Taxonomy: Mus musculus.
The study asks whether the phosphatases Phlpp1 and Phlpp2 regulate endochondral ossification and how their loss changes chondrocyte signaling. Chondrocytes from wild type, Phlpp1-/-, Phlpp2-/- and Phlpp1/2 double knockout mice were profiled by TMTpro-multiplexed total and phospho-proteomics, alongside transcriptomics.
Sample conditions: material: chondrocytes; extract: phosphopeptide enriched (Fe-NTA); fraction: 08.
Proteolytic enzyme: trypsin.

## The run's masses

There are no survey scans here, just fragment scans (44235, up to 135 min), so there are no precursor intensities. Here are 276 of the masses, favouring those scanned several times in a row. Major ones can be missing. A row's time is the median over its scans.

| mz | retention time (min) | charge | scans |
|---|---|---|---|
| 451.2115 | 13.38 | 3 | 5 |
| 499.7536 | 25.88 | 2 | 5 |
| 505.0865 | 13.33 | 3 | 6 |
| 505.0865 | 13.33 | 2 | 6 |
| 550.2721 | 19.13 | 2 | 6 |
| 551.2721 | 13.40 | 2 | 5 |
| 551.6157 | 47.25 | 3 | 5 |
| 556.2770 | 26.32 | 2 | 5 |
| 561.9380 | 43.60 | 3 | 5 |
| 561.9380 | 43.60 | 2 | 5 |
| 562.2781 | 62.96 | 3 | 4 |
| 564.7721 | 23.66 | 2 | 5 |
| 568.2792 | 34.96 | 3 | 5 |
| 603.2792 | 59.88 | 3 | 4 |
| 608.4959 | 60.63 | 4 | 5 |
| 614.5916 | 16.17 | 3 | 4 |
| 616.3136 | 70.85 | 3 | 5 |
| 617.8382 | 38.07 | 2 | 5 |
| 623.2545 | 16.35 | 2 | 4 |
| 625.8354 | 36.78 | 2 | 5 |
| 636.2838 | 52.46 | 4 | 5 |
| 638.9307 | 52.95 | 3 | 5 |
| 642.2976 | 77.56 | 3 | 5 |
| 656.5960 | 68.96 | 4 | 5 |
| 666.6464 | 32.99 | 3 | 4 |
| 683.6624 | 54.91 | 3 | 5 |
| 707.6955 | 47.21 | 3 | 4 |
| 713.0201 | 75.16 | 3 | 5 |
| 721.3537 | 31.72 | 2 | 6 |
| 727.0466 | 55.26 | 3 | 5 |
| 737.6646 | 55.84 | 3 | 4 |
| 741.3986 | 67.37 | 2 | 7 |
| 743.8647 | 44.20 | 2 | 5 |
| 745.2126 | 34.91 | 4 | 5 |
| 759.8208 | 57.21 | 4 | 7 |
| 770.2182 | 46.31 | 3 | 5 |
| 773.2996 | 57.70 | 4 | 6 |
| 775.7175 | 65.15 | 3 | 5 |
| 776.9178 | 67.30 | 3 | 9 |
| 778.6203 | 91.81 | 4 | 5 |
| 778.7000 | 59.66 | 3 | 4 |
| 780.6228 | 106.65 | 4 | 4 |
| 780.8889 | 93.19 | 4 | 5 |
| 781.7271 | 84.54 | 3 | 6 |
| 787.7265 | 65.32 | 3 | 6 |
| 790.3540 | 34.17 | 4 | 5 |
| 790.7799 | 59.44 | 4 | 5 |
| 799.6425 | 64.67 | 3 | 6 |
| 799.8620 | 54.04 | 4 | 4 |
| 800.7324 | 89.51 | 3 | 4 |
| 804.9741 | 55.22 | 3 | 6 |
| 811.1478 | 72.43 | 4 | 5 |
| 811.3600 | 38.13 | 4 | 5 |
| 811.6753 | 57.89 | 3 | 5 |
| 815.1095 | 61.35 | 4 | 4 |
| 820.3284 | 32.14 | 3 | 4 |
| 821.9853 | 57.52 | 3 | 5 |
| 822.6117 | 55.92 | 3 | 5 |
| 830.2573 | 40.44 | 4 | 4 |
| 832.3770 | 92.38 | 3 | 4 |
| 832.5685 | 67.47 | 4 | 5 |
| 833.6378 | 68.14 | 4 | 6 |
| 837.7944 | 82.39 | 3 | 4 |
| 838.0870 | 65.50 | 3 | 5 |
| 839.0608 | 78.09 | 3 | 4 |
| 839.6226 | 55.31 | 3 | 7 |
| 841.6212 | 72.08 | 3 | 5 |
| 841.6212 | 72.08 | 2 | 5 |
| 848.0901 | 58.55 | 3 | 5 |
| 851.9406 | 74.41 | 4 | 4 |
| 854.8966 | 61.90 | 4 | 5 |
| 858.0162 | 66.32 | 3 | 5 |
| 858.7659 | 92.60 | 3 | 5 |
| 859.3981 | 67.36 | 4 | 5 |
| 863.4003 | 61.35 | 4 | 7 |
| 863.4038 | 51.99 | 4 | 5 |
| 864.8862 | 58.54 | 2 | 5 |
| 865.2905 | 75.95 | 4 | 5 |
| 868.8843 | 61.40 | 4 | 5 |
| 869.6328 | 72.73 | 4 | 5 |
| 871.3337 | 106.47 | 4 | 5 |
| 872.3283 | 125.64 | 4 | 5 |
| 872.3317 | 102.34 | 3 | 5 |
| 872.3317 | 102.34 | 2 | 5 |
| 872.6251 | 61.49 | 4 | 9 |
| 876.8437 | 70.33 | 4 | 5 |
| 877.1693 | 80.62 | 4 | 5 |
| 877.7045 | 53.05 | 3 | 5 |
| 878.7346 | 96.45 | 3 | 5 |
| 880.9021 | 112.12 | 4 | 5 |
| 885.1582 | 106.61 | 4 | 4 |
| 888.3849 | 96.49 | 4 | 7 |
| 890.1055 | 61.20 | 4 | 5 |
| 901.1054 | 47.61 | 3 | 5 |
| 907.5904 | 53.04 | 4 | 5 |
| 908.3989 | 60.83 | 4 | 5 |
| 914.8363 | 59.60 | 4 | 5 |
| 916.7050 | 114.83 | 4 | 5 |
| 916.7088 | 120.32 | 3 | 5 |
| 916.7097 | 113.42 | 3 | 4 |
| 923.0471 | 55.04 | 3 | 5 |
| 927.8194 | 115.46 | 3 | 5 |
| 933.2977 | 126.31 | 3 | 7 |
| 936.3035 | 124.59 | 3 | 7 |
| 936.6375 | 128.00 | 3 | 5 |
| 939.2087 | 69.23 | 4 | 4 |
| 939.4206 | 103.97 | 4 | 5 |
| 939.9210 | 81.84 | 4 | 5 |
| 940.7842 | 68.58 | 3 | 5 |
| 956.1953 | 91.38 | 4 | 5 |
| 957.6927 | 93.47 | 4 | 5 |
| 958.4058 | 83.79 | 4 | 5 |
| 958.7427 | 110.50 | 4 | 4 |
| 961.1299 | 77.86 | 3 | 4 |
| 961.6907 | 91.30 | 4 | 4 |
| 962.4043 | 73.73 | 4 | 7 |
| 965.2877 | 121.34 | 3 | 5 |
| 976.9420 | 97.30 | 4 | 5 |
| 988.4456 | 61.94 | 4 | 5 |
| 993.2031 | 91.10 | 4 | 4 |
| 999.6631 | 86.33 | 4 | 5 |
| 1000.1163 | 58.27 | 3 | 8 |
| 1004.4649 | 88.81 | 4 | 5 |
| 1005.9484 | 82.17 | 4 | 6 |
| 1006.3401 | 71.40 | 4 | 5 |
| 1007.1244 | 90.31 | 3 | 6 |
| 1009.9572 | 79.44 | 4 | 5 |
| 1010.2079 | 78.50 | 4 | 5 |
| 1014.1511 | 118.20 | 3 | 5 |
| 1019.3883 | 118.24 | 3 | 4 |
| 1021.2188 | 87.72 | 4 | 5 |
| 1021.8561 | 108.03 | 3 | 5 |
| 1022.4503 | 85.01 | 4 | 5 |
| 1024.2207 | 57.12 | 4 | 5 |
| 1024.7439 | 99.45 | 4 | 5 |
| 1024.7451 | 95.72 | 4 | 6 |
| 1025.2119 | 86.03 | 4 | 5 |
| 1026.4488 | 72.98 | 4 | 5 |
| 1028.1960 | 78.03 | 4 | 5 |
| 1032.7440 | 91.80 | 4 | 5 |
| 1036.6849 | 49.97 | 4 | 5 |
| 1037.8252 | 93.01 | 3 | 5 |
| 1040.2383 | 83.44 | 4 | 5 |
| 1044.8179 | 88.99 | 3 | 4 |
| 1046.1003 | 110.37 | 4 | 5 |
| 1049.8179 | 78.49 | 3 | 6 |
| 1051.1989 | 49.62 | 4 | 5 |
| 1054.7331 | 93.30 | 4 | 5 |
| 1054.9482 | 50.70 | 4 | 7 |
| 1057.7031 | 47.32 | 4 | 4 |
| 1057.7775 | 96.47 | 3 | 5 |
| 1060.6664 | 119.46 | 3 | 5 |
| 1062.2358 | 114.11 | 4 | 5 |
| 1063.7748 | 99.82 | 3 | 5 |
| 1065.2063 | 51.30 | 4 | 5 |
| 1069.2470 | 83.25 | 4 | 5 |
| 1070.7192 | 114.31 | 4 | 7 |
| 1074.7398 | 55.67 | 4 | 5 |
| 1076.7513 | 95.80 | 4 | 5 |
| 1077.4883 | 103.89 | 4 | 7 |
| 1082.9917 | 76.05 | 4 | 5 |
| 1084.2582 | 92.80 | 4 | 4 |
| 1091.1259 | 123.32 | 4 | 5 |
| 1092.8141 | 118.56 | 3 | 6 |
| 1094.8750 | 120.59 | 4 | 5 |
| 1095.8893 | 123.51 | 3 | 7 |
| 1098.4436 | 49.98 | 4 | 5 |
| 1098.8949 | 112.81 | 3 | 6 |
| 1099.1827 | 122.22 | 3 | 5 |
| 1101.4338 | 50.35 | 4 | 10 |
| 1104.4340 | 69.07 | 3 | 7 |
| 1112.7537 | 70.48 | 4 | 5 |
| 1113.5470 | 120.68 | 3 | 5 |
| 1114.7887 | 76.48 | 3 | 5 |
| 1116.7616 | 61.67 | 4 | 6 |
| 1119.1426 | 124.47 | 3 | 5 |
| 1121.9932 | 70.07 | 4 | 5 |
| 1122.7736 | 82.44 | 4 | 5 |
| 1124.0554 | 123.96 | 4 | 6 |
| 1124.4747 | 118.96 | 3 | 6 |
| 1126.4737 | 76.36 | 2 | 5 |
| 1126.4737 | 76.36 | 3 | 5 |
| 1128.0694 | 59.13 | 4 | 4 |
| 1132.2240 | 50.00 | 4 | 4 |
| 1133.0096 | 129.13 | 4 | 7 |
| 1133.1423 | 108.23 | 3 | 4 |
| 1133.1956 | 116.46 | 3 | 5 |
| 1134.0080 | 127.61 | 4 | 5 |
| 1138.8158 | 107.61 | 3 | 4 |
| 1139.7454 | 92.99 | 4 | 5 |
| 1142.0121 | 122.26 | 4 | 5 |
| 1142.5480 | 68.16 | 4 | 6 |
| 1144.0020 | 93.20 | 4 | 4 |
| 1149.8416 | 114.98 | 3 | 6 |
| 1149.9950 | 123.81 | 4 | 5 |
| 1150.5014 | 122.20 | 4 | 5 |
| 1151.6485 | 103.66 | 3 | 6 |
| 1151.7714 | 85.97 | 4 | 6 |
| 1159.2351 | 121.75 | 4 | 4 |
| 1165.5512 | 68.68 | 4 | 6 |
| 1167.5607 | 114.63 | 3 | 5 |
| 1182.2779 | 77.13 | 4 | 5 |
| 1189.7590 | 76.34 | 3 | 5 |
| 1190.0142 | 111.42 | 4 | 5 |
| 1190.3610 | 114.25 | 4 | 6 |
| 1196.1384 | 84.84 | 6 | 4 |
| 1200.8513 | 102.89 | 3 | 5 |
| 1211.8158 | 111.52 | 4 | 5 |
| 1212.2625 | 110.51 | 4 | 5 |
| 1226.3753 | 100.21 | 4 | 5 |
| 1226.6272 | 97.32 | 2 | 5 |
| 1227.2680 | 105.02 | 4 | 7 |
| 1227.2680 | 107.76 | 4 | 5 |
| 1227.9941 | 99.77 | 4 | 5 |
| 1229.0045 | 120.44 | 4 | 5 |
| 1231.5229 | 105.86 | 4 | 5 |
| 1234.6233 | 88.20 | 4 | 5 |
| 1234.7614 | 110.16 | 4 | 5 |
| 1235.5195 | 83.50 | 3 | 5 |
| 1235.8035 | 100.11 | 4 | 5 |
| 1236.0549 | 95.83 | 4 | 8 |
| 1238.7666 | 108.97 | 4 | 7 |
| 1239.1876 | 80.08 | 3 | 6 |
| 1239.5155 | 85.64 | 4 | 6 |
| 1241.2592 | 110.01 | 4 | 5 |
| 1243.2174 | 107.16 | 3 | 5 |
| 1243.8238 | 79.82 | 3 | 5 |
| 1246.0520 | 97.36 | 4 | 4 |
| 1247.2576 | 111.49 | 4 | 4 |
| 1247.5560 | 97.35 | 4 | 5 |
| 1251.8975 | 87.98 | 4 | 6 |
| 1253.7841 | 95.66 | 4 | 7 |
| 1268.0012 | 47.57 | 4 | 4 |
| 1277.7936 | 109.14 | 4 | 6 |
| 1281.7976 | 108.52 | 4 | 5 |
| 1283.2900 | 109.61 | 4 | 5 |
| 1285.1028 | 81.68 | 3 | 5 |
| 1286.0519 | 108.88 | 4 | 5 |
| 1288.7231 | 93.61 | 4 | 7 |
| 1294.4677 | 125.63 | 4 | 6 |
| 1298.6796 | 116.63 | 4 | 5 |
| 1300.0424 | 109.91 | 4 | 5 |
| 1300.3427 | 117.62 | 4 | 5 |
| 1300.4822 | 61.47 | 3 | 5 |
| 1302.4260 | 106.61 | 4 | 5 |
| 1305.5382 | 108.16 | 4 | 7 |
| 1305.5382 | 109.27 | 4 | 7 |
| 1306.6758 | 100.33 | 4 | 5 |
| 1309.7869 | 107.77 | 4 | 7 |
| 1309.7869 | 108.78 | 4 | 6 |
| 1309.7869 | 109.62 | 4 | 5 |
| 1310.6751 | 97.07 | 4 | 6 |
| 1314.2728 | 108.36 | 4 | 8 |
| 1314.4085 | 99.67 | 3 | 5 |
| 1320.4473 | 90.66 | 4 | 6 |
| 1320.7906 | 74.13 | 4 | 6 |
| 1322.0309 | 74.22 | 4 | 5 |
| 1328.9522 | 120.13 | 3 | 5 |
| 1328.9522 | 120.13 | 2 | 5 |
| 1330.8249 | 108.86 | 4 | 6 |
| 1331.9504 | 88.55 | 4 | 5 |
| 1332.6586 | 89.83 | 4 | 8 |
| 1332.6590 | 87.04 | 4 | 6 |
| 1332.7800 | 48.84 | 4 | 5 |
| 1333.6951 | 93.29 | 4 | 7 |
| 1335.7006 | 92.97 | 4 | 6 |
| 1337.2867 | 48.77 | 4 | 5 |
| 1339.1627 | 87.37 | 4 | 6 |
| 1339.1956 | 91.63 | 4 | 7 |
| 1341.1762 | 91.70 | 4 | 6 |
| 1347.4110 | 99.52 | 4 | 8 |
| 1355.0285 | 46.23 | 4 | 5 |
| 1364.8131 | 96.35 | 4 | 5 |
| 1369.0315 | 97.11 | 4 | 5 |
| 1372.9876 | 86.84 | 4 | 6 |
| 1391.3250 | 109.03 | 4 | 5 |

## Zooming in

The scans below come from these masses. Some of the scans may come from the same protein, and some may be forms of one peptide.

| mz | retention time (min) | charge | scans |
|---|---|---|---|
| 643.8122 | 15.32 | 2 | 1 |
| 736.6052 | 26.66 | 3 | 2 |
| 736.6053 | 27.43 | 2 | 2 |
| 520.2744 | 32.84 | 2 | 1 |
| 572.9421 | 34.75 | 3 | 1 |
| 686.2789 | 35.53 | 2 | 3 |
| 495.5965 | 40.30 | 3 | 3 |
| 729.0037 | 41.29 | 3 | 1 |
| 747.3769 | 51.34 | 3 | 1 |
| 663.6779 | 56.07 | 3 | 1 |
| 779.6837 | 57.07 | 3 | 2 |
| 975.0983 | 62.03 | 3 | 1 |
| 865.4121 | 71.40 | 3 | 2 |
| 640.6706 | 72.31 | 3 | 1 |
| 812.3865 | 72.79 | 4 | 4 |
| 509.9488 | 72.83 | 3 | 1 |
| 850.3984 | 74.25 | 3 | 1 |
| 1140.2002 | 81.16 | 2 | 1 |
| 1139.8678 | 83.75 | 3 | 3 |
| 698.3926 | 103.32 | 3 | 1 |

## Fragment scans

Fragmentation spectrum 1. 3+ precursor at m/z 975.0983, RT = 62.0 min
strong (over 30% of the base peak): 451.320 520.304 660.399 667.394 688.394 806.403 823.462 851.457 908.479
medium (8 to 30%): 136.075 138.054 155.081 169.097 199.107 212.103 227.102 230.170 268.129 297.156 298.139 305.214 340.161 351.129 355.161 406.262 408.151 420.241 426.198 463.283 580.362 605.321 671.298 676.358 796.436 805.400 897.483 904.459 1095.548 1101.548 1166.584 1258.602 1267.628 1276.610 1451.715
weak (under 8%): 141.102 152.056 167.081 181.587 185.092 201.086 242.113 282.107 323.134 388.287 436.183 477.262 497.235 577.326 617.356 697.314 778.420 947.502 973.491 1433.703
Interpreted peaks: y1 +K(tmtpro) 451.320, y2 +E 580.362, y3 +S 667.394, y4 +E 796.436, y5 +T 897.483, b1 +(tmtpro)-T 406.262, b2 +G 463.283, b3 +G 520.304, b4 +P 617.356, b5 +A 688.394, b6 +Y 851.457, b7 +G 908.479, y4-H2O 778.420, y7-H3PO4 1095.548, y8-H3PO4 1166.584, y9-H3PO4 1267.628, y11-H3PO4 1451.715, b11-H3PO4 1276.610, a5 660.399, a6 823.462, internal PA-CO 141.102, internal GP 155.081, internal PS-H2O 167.081, internal PA 169.097, internal PS 185.092, internal GGP 212.103, imm(Y) 136.075, intact tag 305.214
Putative peptide: (tmtpro)-TGGPAYGPS(ph)SDPSTAS(ph)ETESEK(tmtpro)
Match confidence: 0.50
Other possibilities: (tmtpro)-TGGPAYGPSS(ph)DPSTAS(ph)ETESEK(tmtpro) - 0.45
The site of the modification is ambiguous.

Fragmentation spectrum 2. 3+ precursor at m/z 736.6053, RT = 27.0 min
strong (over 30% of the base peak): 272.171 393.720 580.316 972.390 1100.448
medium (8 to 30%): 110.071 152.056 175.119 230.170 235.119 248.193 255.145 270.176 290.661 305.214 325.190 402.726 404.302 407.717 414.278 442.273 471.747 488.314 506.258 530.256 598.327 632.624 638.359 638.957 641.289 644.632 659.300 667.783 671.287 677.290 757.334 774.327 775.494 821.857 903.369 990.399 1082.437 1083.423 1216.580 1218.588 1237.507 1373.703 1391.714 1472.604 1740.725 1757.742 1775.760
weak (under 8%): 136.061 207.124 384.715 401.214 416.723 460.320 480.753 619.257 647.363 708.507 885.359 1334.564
Interpreted peaks: y1 +R 175.119, y2 +P 272.171, y3 +E 401.214, y4 +E 530.256, y5 +E 659.300, y6 +D 774.327, y7 +E 903.369, b1 +(tmtpro)-H 442.273, y2-NH3 255.145, y5-H2O 641.289, y7-H2O 885.359, y8-H3PO4 972.390, y9-H3PO4 1100.448, y10-H3PO4 1237.507, y10-H3PO4^2 619.257, y11-H3PO4 1334.564, y11-H3PO4^2 667.783, a1 414.278, imm(H) 110.071, intact tag 305.214
Putative peptide: (tmtpro)-HS(ph)S(ph)PHQS(ph)EDEEEPR
Match confidence: 0.98

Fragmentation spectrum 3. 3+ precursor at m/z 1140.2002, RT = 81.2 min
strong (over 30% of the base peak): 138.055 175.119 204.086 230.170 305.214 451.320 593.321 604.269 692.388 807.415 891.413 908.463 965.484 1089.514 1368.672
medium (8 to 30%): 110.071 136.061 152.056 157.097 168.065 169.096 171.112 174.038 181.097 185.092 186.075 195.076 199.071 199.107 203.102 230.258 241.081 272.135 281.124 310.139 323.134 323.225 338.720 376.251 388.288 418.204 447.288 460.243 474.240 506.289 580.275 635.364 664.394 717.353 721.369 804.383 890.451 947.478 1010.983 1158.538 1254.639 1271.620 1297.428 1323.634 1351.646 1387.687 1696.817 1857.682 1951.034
Interpreted peaks: y3 +ERN 418.204, y5 +GE 604.269, y6 +L 717.353, y7 +S 804.383, y8 +S 891.413, y10 +PT 1089.514, b2 +(tmtpro)-SN 506.289, b3 +S 593.321, b4 +V 692.388, b5 +D 807.415, b6 +T 908.463, b7 +G 965.484, b11 1323.634, y2-NH3 272.135, y11-H3PO4 1158.538, y12-H3PO4 1271.620, y13-H3PO4 1368.672, b6-H2O 890.451, b7-H2O 947.478, a4 664.394, internal PS-CO 157.097, internal LG 171.112, internal TP-H2O 181.097, internal PS 185.092, internal TP 199.107, intact tag 305.214
Putative peptide: (tmtpro)-SNSVDTGPSSSLSTPTEPLS(ph)PTSSLGEERN at M+1
Match confidence: 0.99

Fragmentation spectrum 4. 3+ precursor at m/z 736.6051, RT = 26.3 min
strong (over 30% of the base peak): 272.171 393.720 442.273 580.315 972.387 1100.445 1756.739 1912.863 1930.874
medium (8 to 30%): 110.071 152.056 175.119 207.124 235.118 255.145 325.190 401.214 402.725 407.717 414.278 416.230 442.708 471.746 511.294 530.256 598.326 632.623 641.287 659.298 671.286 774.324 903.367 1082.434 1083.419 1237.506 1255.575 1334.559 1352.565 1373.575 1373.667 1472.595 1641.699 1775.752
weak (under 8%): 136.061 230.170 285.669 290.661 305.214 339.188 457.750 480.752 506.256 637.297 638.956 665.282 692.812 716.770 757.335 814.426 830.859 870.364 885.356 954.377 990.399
Same precursor as scan 2. The peaks in common include scan 2's b1, y1, y2, y3, y4, y5, y6 and y7.
Interpreted peaks: y1 +R 175.119, y2 +P 272.171, y3 +E 401.214, y4 +E 530.256, y5 +E 659.298, y6 +D 774.324, y7 +E 903.367, y11^2 716.770, b1 +(tmtpro)-H 442.273, y2-NH3 255.145, y5-H2O 641.287, y7-H2O 885.356, y8-H3PO4 972.387, y9-H3PO4 1100.445, y10-H3PO4 1237.506, y11-H3PO4 1334.559, b2-H3PO4 511.294, a1 414.278, imm(H) 110.071, intact tag 305.214
Putative peptide: (tmtpro)-HS(ph)S(ph)PHQS(ph)EDEEEPR
Match confidence: 0.99

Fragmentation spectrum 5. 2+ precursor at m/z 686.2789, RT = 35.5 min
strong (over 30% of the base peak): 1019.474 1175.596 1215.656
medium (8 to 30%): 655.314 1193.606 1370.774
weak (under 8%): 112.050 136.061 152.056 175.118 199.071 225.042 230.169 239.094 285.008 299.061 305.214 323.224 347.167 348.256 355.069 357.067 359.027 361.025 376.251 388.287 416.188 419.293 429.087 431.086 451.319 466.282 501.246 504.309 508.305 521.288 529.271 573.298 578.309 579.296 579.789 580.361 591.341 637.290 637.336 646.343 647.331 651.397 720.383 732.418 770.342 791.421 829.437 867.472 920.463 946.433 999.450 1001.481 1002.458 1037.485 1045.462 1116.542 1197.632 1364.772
Interpreted peaks: y1 +R 175.118, y3 +GD 347.167, b2 +(tmtpro)-TD 521.288, b3 +G 578.309, y4-H3PO4 416.188, y5-H3PO4 529.271, b4-H3PO4 647.331, precursor-H3PO4^2 637.290, intact tag 305.214
Putative peptide: (tmtpro)-TDGS(ph)IS(ph)GDR
Match confidence: 0.90
Probable second peptide in the scan: (tmtpro)-AQSEAEK(tmtpro) (2+, m/z 685.89): y1 451.319, b2 504.309, y2 580.361, b3 591.341, y3 651.397, b4 720.383, b5 791.421, y5 867.472, b6 920.463

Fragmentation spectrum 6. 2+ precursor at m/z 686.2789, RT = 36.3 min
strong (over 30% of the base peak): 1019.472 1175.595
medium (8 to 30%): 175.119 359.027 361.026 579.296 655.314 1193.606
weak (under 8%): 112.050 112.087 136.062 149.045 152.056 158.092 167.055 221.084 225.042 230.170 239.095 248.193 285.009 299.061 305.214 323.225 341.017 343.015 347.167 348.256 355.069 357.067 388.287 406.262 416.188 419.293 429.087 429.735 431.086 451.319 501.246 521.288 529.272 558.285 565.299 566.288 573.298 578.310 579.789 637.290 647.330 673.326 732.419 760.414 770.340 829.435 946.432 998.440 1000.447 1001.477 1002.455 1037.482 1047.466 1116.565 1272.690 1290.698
The same precursor as scan 5. Shared peaks include scan 5's b2, b3, y1 and y3.
Interpreted peaks: y1 +R 175.119, y3 +GD 347.167, b1 +(tmtpro)-T 406.262, b2 +D 521.288, b3 +G 578.310, y1-NH3 158.092, y4-H3PO4 416.188, y5-H3PO4 529.272, b4-H3PO4 647.330, b5-H3PO4 760.414, precursor-H3PO4^2 637.290, imm(R-NH3) 112.087, intact tag 305.214
Putative peptide: (tmtpro)-TDGS(ph)IS(ph)GDR
Match confidence: 0.90

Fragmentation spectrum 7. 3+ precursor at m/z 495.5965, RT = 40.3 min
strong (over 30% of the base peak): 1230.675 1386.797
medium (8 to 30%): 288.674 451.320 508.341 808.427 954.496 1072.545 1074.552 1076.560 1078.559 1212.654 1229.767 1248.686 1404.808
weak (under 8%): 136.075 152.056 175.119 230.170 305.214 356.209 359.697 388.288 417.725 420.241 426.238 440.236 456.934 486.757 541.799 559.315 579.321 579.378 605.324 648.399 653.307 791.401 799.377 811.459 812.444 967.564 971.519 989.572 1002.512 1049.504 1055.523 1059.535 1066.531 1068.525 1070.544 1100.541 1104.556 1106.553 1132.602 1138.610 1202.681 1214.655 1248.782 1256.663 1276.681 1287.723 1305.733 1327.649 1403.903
Interpreted peaks: y1 +K(tmtpro) 451.320, y2 +G 508.341, y3 +A 579.378, b1 +(tmtpro)-D 420.241, b2^2 +R 288.674, y4-H3PO4 648.399, y5-H3PO4 811.459, y6-H3PO4 967.564, b2-NH3 559.315, b4-H3PO4 808.427, b5-H3PO4^2 440.236, imm(Y) 136.075, intact tag 305.214
Putative peptide: (tmtpro)-DRYS(ph)AGK(tmtpro)
Match confidence: 0.99

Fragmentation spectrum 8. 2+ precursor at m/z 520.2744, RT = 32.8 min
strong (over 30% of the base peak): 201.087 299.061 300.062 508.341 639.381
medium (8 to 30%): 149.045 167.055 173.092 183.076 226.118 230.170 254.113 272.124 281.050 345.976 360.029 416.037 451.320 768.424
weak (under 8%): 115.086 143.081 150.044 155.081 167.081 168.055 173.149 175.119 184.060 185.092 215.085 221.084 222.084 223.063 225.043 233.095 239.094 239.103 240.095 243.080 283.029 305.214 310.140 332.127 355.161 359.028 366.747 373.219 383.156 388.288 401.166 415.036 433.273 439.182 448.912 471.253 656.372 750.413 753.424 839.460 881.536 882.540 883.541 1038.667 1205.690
Interpreted peaks: y1 +K(tmtpro) 451.320, y2 +G 508.341, y3 +M 639.381, y4 +E 768.424, y5 +A 839.460, b2 +EA 201.087, b3 +A 272.124, b4 +E 401.166, y4-H2O 750.413, b2-H2O 183.076, b3-H2O 254.113, b4-H2O 383.156, a2 173.092, internal AA-CO 115.086, internal AA 143.081, internal AEM 332.127, intact tag 305.214
Putative peptide: EAAEMGK(tmtpro)
Match confidence: 0.99

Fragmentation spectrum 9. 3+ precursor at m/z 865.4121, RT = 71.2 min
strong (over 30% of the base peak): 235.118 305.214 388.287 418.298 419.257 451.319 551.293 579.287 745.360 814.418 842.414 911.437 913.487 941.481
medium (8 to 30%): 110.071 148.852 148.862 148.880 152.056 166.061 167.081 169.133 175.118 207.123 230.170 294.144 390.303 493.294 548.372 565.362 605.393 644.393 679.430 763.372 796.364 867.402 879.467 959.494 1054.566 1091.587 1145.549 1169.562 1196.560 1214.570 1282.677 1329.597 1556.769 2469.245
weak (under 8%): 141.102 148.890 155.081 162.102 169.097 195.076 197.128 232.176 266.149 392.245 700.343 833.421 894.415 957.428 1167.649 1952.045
Interpreted peaks: -
Putative peptide: not identified

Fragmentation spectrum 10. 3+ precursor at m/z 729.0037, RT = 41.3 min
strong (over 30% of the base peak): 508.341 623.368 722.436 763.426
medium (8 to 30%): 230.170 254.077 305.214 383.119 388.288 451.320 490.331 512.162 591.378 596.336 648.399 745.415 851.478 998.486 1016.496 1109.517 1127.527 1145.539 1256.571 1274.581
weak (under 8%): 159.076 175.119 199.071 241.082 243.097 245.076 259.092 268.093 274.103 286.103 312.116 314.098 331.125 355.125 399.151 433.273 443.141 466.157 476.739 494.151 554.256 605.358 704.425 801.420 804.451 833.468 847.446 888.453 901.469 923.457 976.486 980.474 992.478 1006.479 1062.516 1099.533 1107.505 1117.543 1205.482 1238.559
Interpreted peaks: y1 +R 175.119, y7 801.420, y8 +S 888.453, y10 +SS 1062.516, b2 +(tmtpro)-AG 433.273, b3 +Y 596.336, intact tag 305.214
Putative peptide: (tmtpro)-AGYTT(ph)DESSSSSLHTTR at M+1
Match confidence: 0.25
Other possibilities: (tmtpro)-AGYT(ph)TDESSSSSLHTTR at M+1 - 0.20
The site of the modification is ambiguous.

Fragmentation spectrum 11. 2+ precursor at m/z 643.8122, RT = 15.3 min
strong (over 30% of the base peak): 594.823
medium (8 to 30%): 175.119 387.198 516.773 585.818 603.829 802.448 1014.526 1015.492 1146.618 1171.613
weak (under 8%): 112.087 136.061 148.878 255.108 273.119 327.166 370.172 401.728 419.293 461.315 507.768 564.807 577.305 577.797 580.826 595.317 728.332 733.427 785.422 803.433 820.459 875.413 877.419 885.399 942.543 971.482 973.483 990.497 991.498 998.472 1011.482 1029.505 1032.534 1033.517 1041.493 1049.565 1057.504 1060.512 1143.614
Interpreted peaks: y1 +R 175.119, y3 +PD 387.198, b1 +(tmtpro)-R 461.315, b4 +NTG 733.427, y2-NH3 273.119, y3-NH3 370.172, y7-H3PO4 728.332, b5-H3PO4 802.448, b5-H3PO4^2 401.728, b7-H3PO4 1014.526, b7-H3PO4^2 507.768, precursor-H3PO4^2 594.823, imm(R-NH3) 112.087
Putative peptide: (tmtpro)-RNTGS(ph)PDR
Match confidence: 0.99

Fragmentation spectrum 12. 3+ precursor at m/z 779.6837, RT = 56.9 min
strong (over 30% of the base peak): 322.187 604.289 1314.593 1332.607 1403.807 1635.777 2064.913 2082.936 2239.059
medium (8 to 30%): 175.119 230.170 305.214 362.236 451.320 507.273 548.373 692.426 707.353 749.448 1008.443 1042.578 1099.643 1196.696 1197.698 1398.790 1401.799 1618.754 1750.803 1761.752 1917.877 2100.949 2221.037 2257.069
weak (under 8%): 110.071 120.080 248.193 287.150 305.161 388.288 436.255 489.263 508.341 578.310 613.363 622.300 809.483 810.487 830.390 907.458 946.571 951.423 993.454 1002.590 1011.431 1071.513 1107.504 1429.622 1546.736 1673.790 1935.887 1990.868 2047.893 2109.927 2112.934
Interpreted peaks: y1 +R 175.119, y2 +F 322.187, y6 830.390, y7 +Y 993.454, y8 +N 1107.504, y10 +PQ 1332.607, y12 +FR 1635.777, y13 +D 1750.803, y2-NH3 305.161, y10-H2O 1314.593, y12-NH3 1618.754, b2-H3PO4 489.263, b3-H3PO4 604.289, b5-H3PO4 907.458, b10-H3PO4 1546.736, b13-H3PO4 1917.877, imm(H) 110.071, imm(F) 120.080, intact tag 305.214
Putative peptide: (tmtpro)-S(ph)DDFRPQNYHQQDFR
Match confidence: 0.99

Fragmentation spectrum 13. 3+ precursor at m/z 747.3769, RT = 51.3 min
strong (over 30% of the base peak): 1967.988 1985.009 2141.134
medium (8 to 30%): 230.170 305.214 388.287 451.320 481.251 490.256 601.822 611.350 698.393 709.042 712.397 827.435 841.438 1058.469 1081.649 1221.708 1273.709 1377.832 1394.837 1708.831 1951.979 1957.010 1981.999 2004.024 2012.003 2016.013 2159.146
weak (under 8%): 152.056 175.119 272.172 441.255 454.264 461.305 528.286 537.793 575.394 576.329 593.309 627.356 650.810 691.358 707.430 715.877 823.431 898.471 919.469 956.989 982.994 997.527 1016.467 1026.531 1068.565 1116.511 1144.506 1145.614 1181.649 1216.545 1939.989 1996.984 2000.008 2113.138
Interpreted peaks: y1 +K(tmtpro) 451.320, y2 +C(cam) 611.350, y3 +T 712.397, y4 +E 841.438, y6 +GV 997.527, y7 +A 1068.565, y8 +L 1181.649, b8^2 650.810, y4-H2O 823.431, b5-H3PO4^2 481.251, b6-H3PO4^2 537.793, b7-H3PO4 1145.614, b8-H3PO4^2 601.822, b10-H3PO4^2 715.877, intact tag 305.214
Putative peptide: (tmtpro)-RRS(ph)C(cam)DLAGVETC(cam)K(tmtpro)
Match confidence: 0.99

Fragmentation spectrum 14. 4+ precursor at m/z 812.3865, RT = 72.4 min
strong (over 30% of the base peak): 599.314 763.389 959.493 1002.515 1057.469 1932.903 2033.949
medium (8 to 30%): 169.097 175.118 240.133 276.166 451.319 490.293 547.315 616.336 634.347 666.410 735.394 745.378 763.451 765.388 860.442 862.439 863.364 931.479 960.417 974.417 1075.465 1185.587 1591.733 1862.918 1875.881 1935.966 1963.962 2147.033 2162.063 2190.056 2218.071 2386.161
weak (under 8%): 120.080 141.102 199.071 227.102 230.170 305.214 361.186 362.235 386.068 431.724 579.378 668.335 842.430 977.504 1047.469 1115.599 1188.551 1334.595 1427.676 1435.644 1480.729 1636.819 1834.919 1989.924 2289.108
Interpreted peaks: -
Putative peptide: no confident match

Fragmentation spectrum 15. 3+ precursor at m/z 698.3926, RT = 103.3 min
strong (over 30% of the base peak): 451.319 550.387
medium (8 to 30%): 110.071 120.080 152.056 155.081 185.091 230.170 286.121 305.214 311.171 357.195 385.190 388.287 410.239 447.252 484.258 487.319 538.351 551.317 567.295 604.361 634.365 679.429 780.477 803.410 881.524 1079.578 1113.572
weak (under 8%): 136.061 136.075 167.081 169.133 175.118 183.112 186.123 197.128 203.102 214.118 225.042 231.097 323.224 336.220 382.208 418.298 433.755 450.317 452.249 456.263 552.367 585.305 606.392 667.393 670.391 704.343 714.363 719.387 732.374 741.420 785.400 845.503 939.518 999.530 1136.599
Interpreted peaks: y1 +K(tmtpro) 451.319, y2 +V 550.387, y3 +E 679.429, y4 +T 780.477, y5 +T 881.524, b2 +(tmtpro)-VT(ph) 585.305, b3 +F 732.374, b4 +A 803.410, b6 +PV 999.530, b7 +N 1113.572, b2-H3PO4 487.319, b2-H2O 567.295, b3-H2O 714.363, b4-H2O 785.400, internal PV-CO 169.133, internal TT-H2O 185.091, internal VN-CO 186.123, internal PV 197.128, internal TT 203.102, internal VN 214.118, internal TE 231.097, internal PVN 311.171, internal APVN 382.208, internal PVNV 410.239, imm(F) 120.080, intact tag 305.214
Putative peptide: (tmtpro)-VT(ph)FAPVNVTTEVK(tmtpro)
Match confidence: 0.99

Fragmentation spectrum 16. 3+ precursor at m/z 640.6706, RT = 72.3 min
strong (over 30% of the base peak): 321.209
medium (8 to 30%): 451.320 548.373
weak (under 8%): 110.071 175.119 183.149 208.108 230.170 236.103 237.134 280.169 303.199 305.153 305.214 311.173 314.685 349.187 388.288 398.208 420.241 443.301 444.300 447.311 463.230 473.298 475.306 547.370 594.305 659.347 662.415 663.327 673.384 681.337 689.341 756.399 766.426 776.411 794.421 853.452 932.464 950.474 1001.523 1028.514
Interpreted peaks: y1 +K(tmtpro) 451.320, y2 +P 548.373, y3 +N 662.415, b1 +(tmtpro)-D 420.241, b3 +SS 594.305, b4 +S 681.337, b5 +L 794.421, b4-H2O 663.327, b5-H2O 776.411, b7-H3PO4 950.474, a5 766.426, intact tag 305.214
Putative peptide: (tmtpro)-DSSSLSS(ph)PLNPK(tmtpro)
Match confidence: 0.80
Other possibilities: (tmtpro)-DSSSLS(ph)SPLNPK(tmtpro) - 0.15
The site of the modification is ambiguous.

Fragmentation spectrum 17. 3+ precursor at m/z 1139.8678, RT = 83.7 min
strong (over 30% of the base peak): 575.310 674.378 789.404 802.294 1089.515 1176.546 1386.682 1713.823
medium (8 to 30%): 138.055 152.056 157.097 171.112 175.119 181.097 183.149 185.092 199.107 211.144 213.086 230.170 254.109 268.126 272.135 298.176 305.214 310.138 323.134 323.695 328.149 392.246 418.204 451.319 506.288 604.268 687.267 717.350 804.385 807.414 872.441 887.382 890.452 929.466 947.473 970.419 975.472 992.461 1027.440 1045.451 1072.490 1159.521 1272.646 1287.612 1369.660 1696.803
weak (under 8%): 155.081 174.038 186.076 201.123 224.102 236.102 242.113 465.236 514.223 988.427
Interpreted peaks: y3 +ERN 418.204, y5 +GE 604.268, y6 +L 717.350, y7 +S 804.385, y9 +TS 992.461, y10 +P 1089.515, y11 +S 1176.546, y13 +PL 1386.682, y16 +PTE 1713.823, b1 +(tmtpro)-S 392.246, b2 +N 506.288, b5 +S(ph)VD 887.382, b6 +T 988.427, b7 +G 1045.451, y2-NH3 272.135, y10-NH3 1072.490, y11-NH3 1159.521, y13-NH3 1369.660, y16-NH3 1696.803, b3-H3PO4 575.310, b4-H3PO4 674.378, b5-H3PO4 789.404, b6-H3PO4 890.452, b6-H2O 970.419, b7-H3PO4 947.473, b7-H2O 1027.440, internal GP 155.081, internal PS-CO 157.097, internal LG 171.112, internal TP-H2O 181.097, internal PL-CO 183.149, internal PS 185.092, internal TP 199.107, internal SL 201.123, internal PL 211.144, internal GPS-H2O 224.102, internal GPS 242.113, internal PLS 298.176, internal PTE-H2O 310.138, internal PTE 328.149, intact tag 305.214
Putative peptide: (tmtpro)-SNS(ph)VDTGPSSSLSTPTEPLSPTSSLGEERN
Match confidence: 0.99

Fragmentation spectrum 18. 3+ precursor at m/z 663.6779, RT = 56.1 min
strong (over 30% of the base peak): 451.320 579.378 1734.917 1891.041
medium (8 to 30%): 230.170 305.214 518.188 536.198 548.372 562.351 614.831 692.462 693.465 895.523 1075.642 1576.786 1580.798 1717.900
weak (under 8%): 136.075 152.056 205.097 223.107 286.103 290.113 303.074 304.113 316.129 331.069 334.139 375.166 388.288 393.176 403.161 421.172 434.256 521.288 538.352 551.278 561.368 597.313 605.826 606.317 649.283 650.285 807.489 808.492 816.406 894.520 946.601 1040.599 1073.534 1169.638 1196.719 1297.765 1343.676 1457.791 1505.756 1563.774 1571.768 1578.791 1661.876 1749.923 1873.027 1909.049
Interpreted peaks: y1 +K(tmtpro) 451.320, y2 +P 548.372, y5 +RLE 946.601, y6 +E 1075.642, b1 +(tmtpro)-E 434.256, b2 +S 521.288, y10-H3PO4 1457.791, b5-H3PO4 816.406, b7-H3PO4^2 551.278, b9-H3PO4 1343.676, intact tag 305.214
Putative peptide: (tmtpro)-ESPS(ph)EERLEPK(tmtpro)
Match confidence: 0.80
Other possibilities: (tmtpro)-ES(ph)PSEERLEPK(tmtpro) - 0.15
The site of the modification is ambiguous.

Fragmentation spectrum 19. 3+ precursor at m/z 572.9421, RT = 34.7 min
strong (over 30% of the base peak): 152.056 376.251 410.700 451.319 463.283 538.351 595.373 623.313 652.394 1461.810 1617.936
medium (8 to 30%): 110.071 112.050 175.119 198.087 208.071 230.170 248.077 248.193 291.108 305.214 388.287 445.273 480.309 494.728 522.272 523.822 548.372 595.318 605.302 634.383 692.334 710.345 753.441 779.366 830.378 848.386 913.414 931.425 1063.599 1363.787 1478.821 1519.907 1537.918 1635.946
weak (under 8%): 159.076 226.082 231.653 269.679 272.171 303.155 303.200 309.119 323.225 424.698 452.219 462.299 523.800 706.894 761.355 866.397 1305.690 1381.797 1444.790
Interpreted peaks: y1 +K(tmtpro) 451.319, y2 +S 538.351, y2^2 269.679, y3 +G 595.373, y4 +G 652.394, y5 +T 753.441, b1 +(tmtpro)-A 376.251, b2 +S 463.283, b3 +C(cam) 623.313, b4 +S 710.345, y4-H2O 634.383, b2-H2O 445.273, b3-H2O 605.302, b4-H2O 692.334, b5-H3PO4 779.366, b6-H3PO4 866.397, a3 595.318, internal TG 159.076, intact tag 305.214
Putative peptide: (tmtpro)-ASC(cam)SS(ph)STGGSK(tmtpro)
Match confidence: 0.60
Other possibilities: (tmtpro)-ASC(cam)SSS(ph)TGGSK(tmtpro) - 0.35
The site of the modification is ambiguous.

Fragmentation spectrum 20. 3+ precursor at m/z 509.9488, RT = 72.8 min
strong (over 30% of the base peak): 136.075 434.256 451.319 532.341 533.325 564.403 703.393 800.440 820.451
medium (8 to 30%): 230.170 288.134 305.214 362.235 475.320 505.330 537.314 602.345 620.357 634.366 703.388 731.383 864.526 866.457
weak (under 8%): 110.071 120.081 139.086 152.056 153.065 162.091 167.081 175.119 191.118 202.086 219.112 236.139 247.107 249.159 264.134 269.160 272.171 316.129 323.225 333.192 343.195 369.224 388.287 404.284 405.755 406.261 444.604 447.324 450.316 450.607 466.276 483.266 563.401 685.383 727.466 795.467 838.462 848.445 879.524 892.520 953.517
Interpreted peaks: y1 +K(tmtpro) 451.319, y2 +I 564.403, y3 +Y 727.466, b1 +(tmtpro)-E 434.256, b2 +V 533.325, b3 +S 620.357, y4-H3PO4^2 405.755, b3-H2O 602.345, b4-H3PO4 703.393, b5-H3PO4 866.457, a1 406.261, a2 505.330, imm(Y) 136.075, intact tag 305.214
Putative peptide: (tmtpro)-EVST(ph)YIK(tmtpro)
Match confidence: 0.98

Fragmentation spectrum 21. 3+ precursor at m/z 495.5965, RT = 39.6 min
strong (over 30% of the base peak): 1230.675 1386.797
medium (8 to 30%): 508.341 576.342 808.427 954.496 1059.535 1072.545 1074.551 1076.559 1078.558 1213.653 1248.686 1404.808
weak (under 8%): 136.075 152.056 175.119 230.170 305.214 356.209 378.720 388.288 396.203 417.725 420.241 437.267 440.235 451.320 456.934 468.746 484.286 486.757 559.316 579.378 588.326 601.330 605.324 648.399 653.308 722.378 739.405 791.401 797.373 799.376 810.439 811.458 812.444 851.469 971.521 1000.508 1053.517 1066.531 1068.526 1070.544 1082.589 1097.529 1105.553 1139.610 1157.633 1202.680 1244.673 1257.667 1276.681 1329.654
The same precursor as scan 7. Recurring here: scan 7's b1, y1, y2 and y3.
Interpreted peaks: y1 +K(tmtpro) 451.320, y2 +G 508.341, y3 +A 579.378, b1 +(tmtpro)-D 420.241, b2 +R 576.342, b3 +Y 739.405, y4-H3PO4 648.399, y5-H3PO4 811.458, y6-H3PO4^2 484.286, b2-NH3 559.316, b3-NH3 722.378, b4-H3PO4 808.427, b5-H3PO4^2 440.235, b6-H3PO4^2 468.746, imm(Y) 136.075, intact tag 305.214
Putative peptide: (tmtpro)-DRYS(ph)AGK(tmtpro)
Match confidence: 0.99

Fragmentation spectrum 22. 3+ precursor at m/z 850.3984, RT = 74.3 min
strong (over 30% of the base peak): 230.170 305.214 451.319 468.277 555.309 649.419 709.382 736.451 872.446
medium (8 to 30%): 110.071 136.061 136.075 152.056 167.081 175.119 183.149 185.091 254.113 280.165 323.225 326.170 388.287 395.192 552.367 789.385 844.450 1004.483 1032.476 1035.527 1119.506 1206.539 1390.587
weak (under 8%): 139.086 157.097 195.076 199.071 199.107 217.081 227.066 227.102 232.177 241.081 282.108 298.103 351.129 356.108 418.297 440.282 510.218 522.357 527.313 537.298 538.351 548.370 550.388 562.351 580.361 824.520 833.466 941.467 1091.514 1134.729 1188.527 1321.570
Interpreted peaks: y1 +K(tmtpro) 451.319, y2 +T 552.367, y3 +P 649.419, y4 +S 736.451, b1 +(tmtpro)-Y 468.277, b2 +S 555.309, b4 +PG 709.382, b5 +Y 872.446, b6 +C(cam) 1032.476, b7 +S 1119.506, b8 +S 1206.539, b9 +D 1321.570, y5-H2O 833.466, b2-H2O 537.298, b8-H2O 1188.527, b10-H3PO4 1390.587, a1 440.282, a2 527.313, a5 844.450, a6 1004.483, a7 1091.514, internal SP-CO 157.097, internal SP-H2O 167.081, internal SP 185.091, internal PT 199.107, internal PLD 326.170, imm(Y) 136.075, intact tag 305.214
Putative peptide: (tmtpro)-YSPGYC(cam)SSDS(ph)PLDSPTK(tmtpro)
Match confidence: 0.95

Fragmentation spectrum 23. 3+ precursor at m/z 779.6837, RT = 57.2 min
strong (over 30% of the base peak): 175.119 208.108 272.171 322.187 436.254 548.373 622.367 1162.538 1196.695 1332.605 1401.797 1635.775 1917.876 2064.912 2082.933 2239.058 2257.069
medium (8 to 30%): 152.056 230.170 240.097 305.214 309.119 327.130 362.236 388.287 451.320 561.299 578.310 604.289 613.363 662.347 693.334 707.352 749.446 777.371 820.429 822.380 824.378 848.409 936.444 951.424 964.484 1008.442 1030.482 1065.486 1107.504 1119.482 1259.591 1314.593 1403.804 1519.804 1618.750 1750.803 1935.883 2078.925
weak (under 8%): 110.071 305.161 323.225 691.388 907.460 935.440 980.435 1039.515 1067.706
Same precursor as scan 12 and at about the same time. Recurring here: that scan's y1, y2, y8, y10, y12 and y13.
Interpreted peaks: y1 +R 175.119, y2 +F 322.187, y5 +QQD 693.334, y8 +NYH 1107.504, y10 +PQ 1332.605, y12 +FR 1635.775, y13 +D 1750.803, y2-NH3 305.161, y10-H2O 1314.593, y12-NH3 1618.750, b3-H3PO4 604.289, b5-H3PO4 907.460, b13-H3PO4 1917.876, imm(H) 110.071, intact tag 305.214
Putative peptide: (tmtpro)-S(ph)DDFRPQNYHQQDFR
Match confidence: 0.99

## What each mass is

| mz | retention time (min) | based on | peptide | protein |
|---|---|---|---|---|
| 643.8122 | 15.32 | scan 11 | (tmtpro)-RNTGS(ph)PDR | Baz1b |
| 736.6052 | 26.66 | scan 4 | (tmtpro)-HS(ph)S(ph)PHQS(ph)EDEEEPR | Gys1 |
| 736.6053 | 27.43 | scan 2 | (tmtpro)-HS(ph)S(ph)PHQS(ph)EDEEEPR | Gys1 |
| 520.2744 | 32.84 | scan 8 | EAAEMGK(tmtpro) | Eef1a1 (or a close relative) |
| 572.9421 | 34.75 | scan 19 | (tmtpro)-ASC(cam)SS(ph)STGGSK(tmtpro) (site uncertain) | Gys1 |
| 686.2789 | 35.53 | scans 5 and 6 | (tmtpro)-TDGS(ph)IS(ph)GDR | Fxr2 |
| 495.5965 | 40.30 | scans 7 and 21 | (tmtpro)-DRYS(ph)AGK(tmtpro) | Ddx5 |
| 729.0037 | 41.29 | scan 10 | (tmtpro)-AGYTT(ph)DESSSSSLHTTR at M+1 (only a guess) | Fxr2, if the peptide is right |
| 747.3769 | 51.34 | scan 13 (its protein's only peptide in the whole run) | (tmtpro)-RRS(ph)C(cam)DLAGVETC(cam)K(tmtpro) | Lcmt1 (rests on one peptide) |
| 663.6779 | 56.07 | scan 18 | (tmtpro)-ESPS(ph)EERLEPK(tmtpro) (site uncertain) | Mideas |
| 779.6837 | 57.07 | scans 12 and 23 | (tmtpro)-S(ph)DDFRPQNYHQQDFR | Chd2 |
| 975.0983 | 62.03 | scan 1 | (tmtpro)-TGGPAYGPS(ph)SDPSTAS(ph)ETESEK(tmtpro) (site uncertain) | Fxr2 |
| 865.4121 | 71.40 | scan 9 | unknown | - |
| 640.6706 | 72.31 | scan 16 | (tmtpro)-DSSSLSS(ph)PLNPK(tmtpro) (site uncertain) | Baz1b |
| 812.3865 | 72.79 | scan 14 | unknown | - |
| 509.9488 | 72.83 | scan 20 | (tmtpro)-EVST(ph)YIK(tmtpro) | Eef1a1 |
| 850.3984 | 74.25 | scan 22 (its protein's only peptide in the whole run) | (tmtpro)-YSPGYC(cam)SSDS(ph)PLDSPTK(tmtpro) | Daglb (rests on one peptide) |
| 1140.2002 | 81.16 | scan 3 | (tmtpro)-SNSVDTGPSSSLSTPTEPLS(ph)PTSSLGEERN at M+1 | Gys1 |
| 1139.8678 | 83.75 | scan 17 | (tmtpro)-SNS(ph)VDTGPSSSLSTPTEPLSPTSSLGEERN | Gys1 |
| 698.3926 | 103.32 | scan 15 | (tmtpro)-VT(ph)FAPVNVTTEVK(tmtpro) | Eef1a1 |

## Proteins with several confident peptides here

- Scans 1, 5 and 6: 2 peptides of RNA-binding protein FXR2 (Fxr2, Q9WVR4). These scans cover residues 440-461 and 599-607 of its 673 residues. Scan 10 may belong here too.
- Scans 2, 3, 4, 17 and 19: 3 peptides of Glycogen [starch] synthase, muscle (Gys1, Q9Z1E4). These scans cover residues 651-664, 697-707 and 709-738 of its 738 residues.
- Scans 8, 15 and 20: 3 peptides of Elongation factor 1-alpha 1 (Eef1a1, P10126). These scans cover residues 45-51, 173-179 and 278-290 of its 462 residues. 1 of the peptides could also come from a close relative.
- Scans 11 and 16: 2 peptides of Tyrosine-protein kinase BAZ1B (Baz1b, Q9Z277). These scans cover residues 308-315 and 324-335 of its 1479 residues.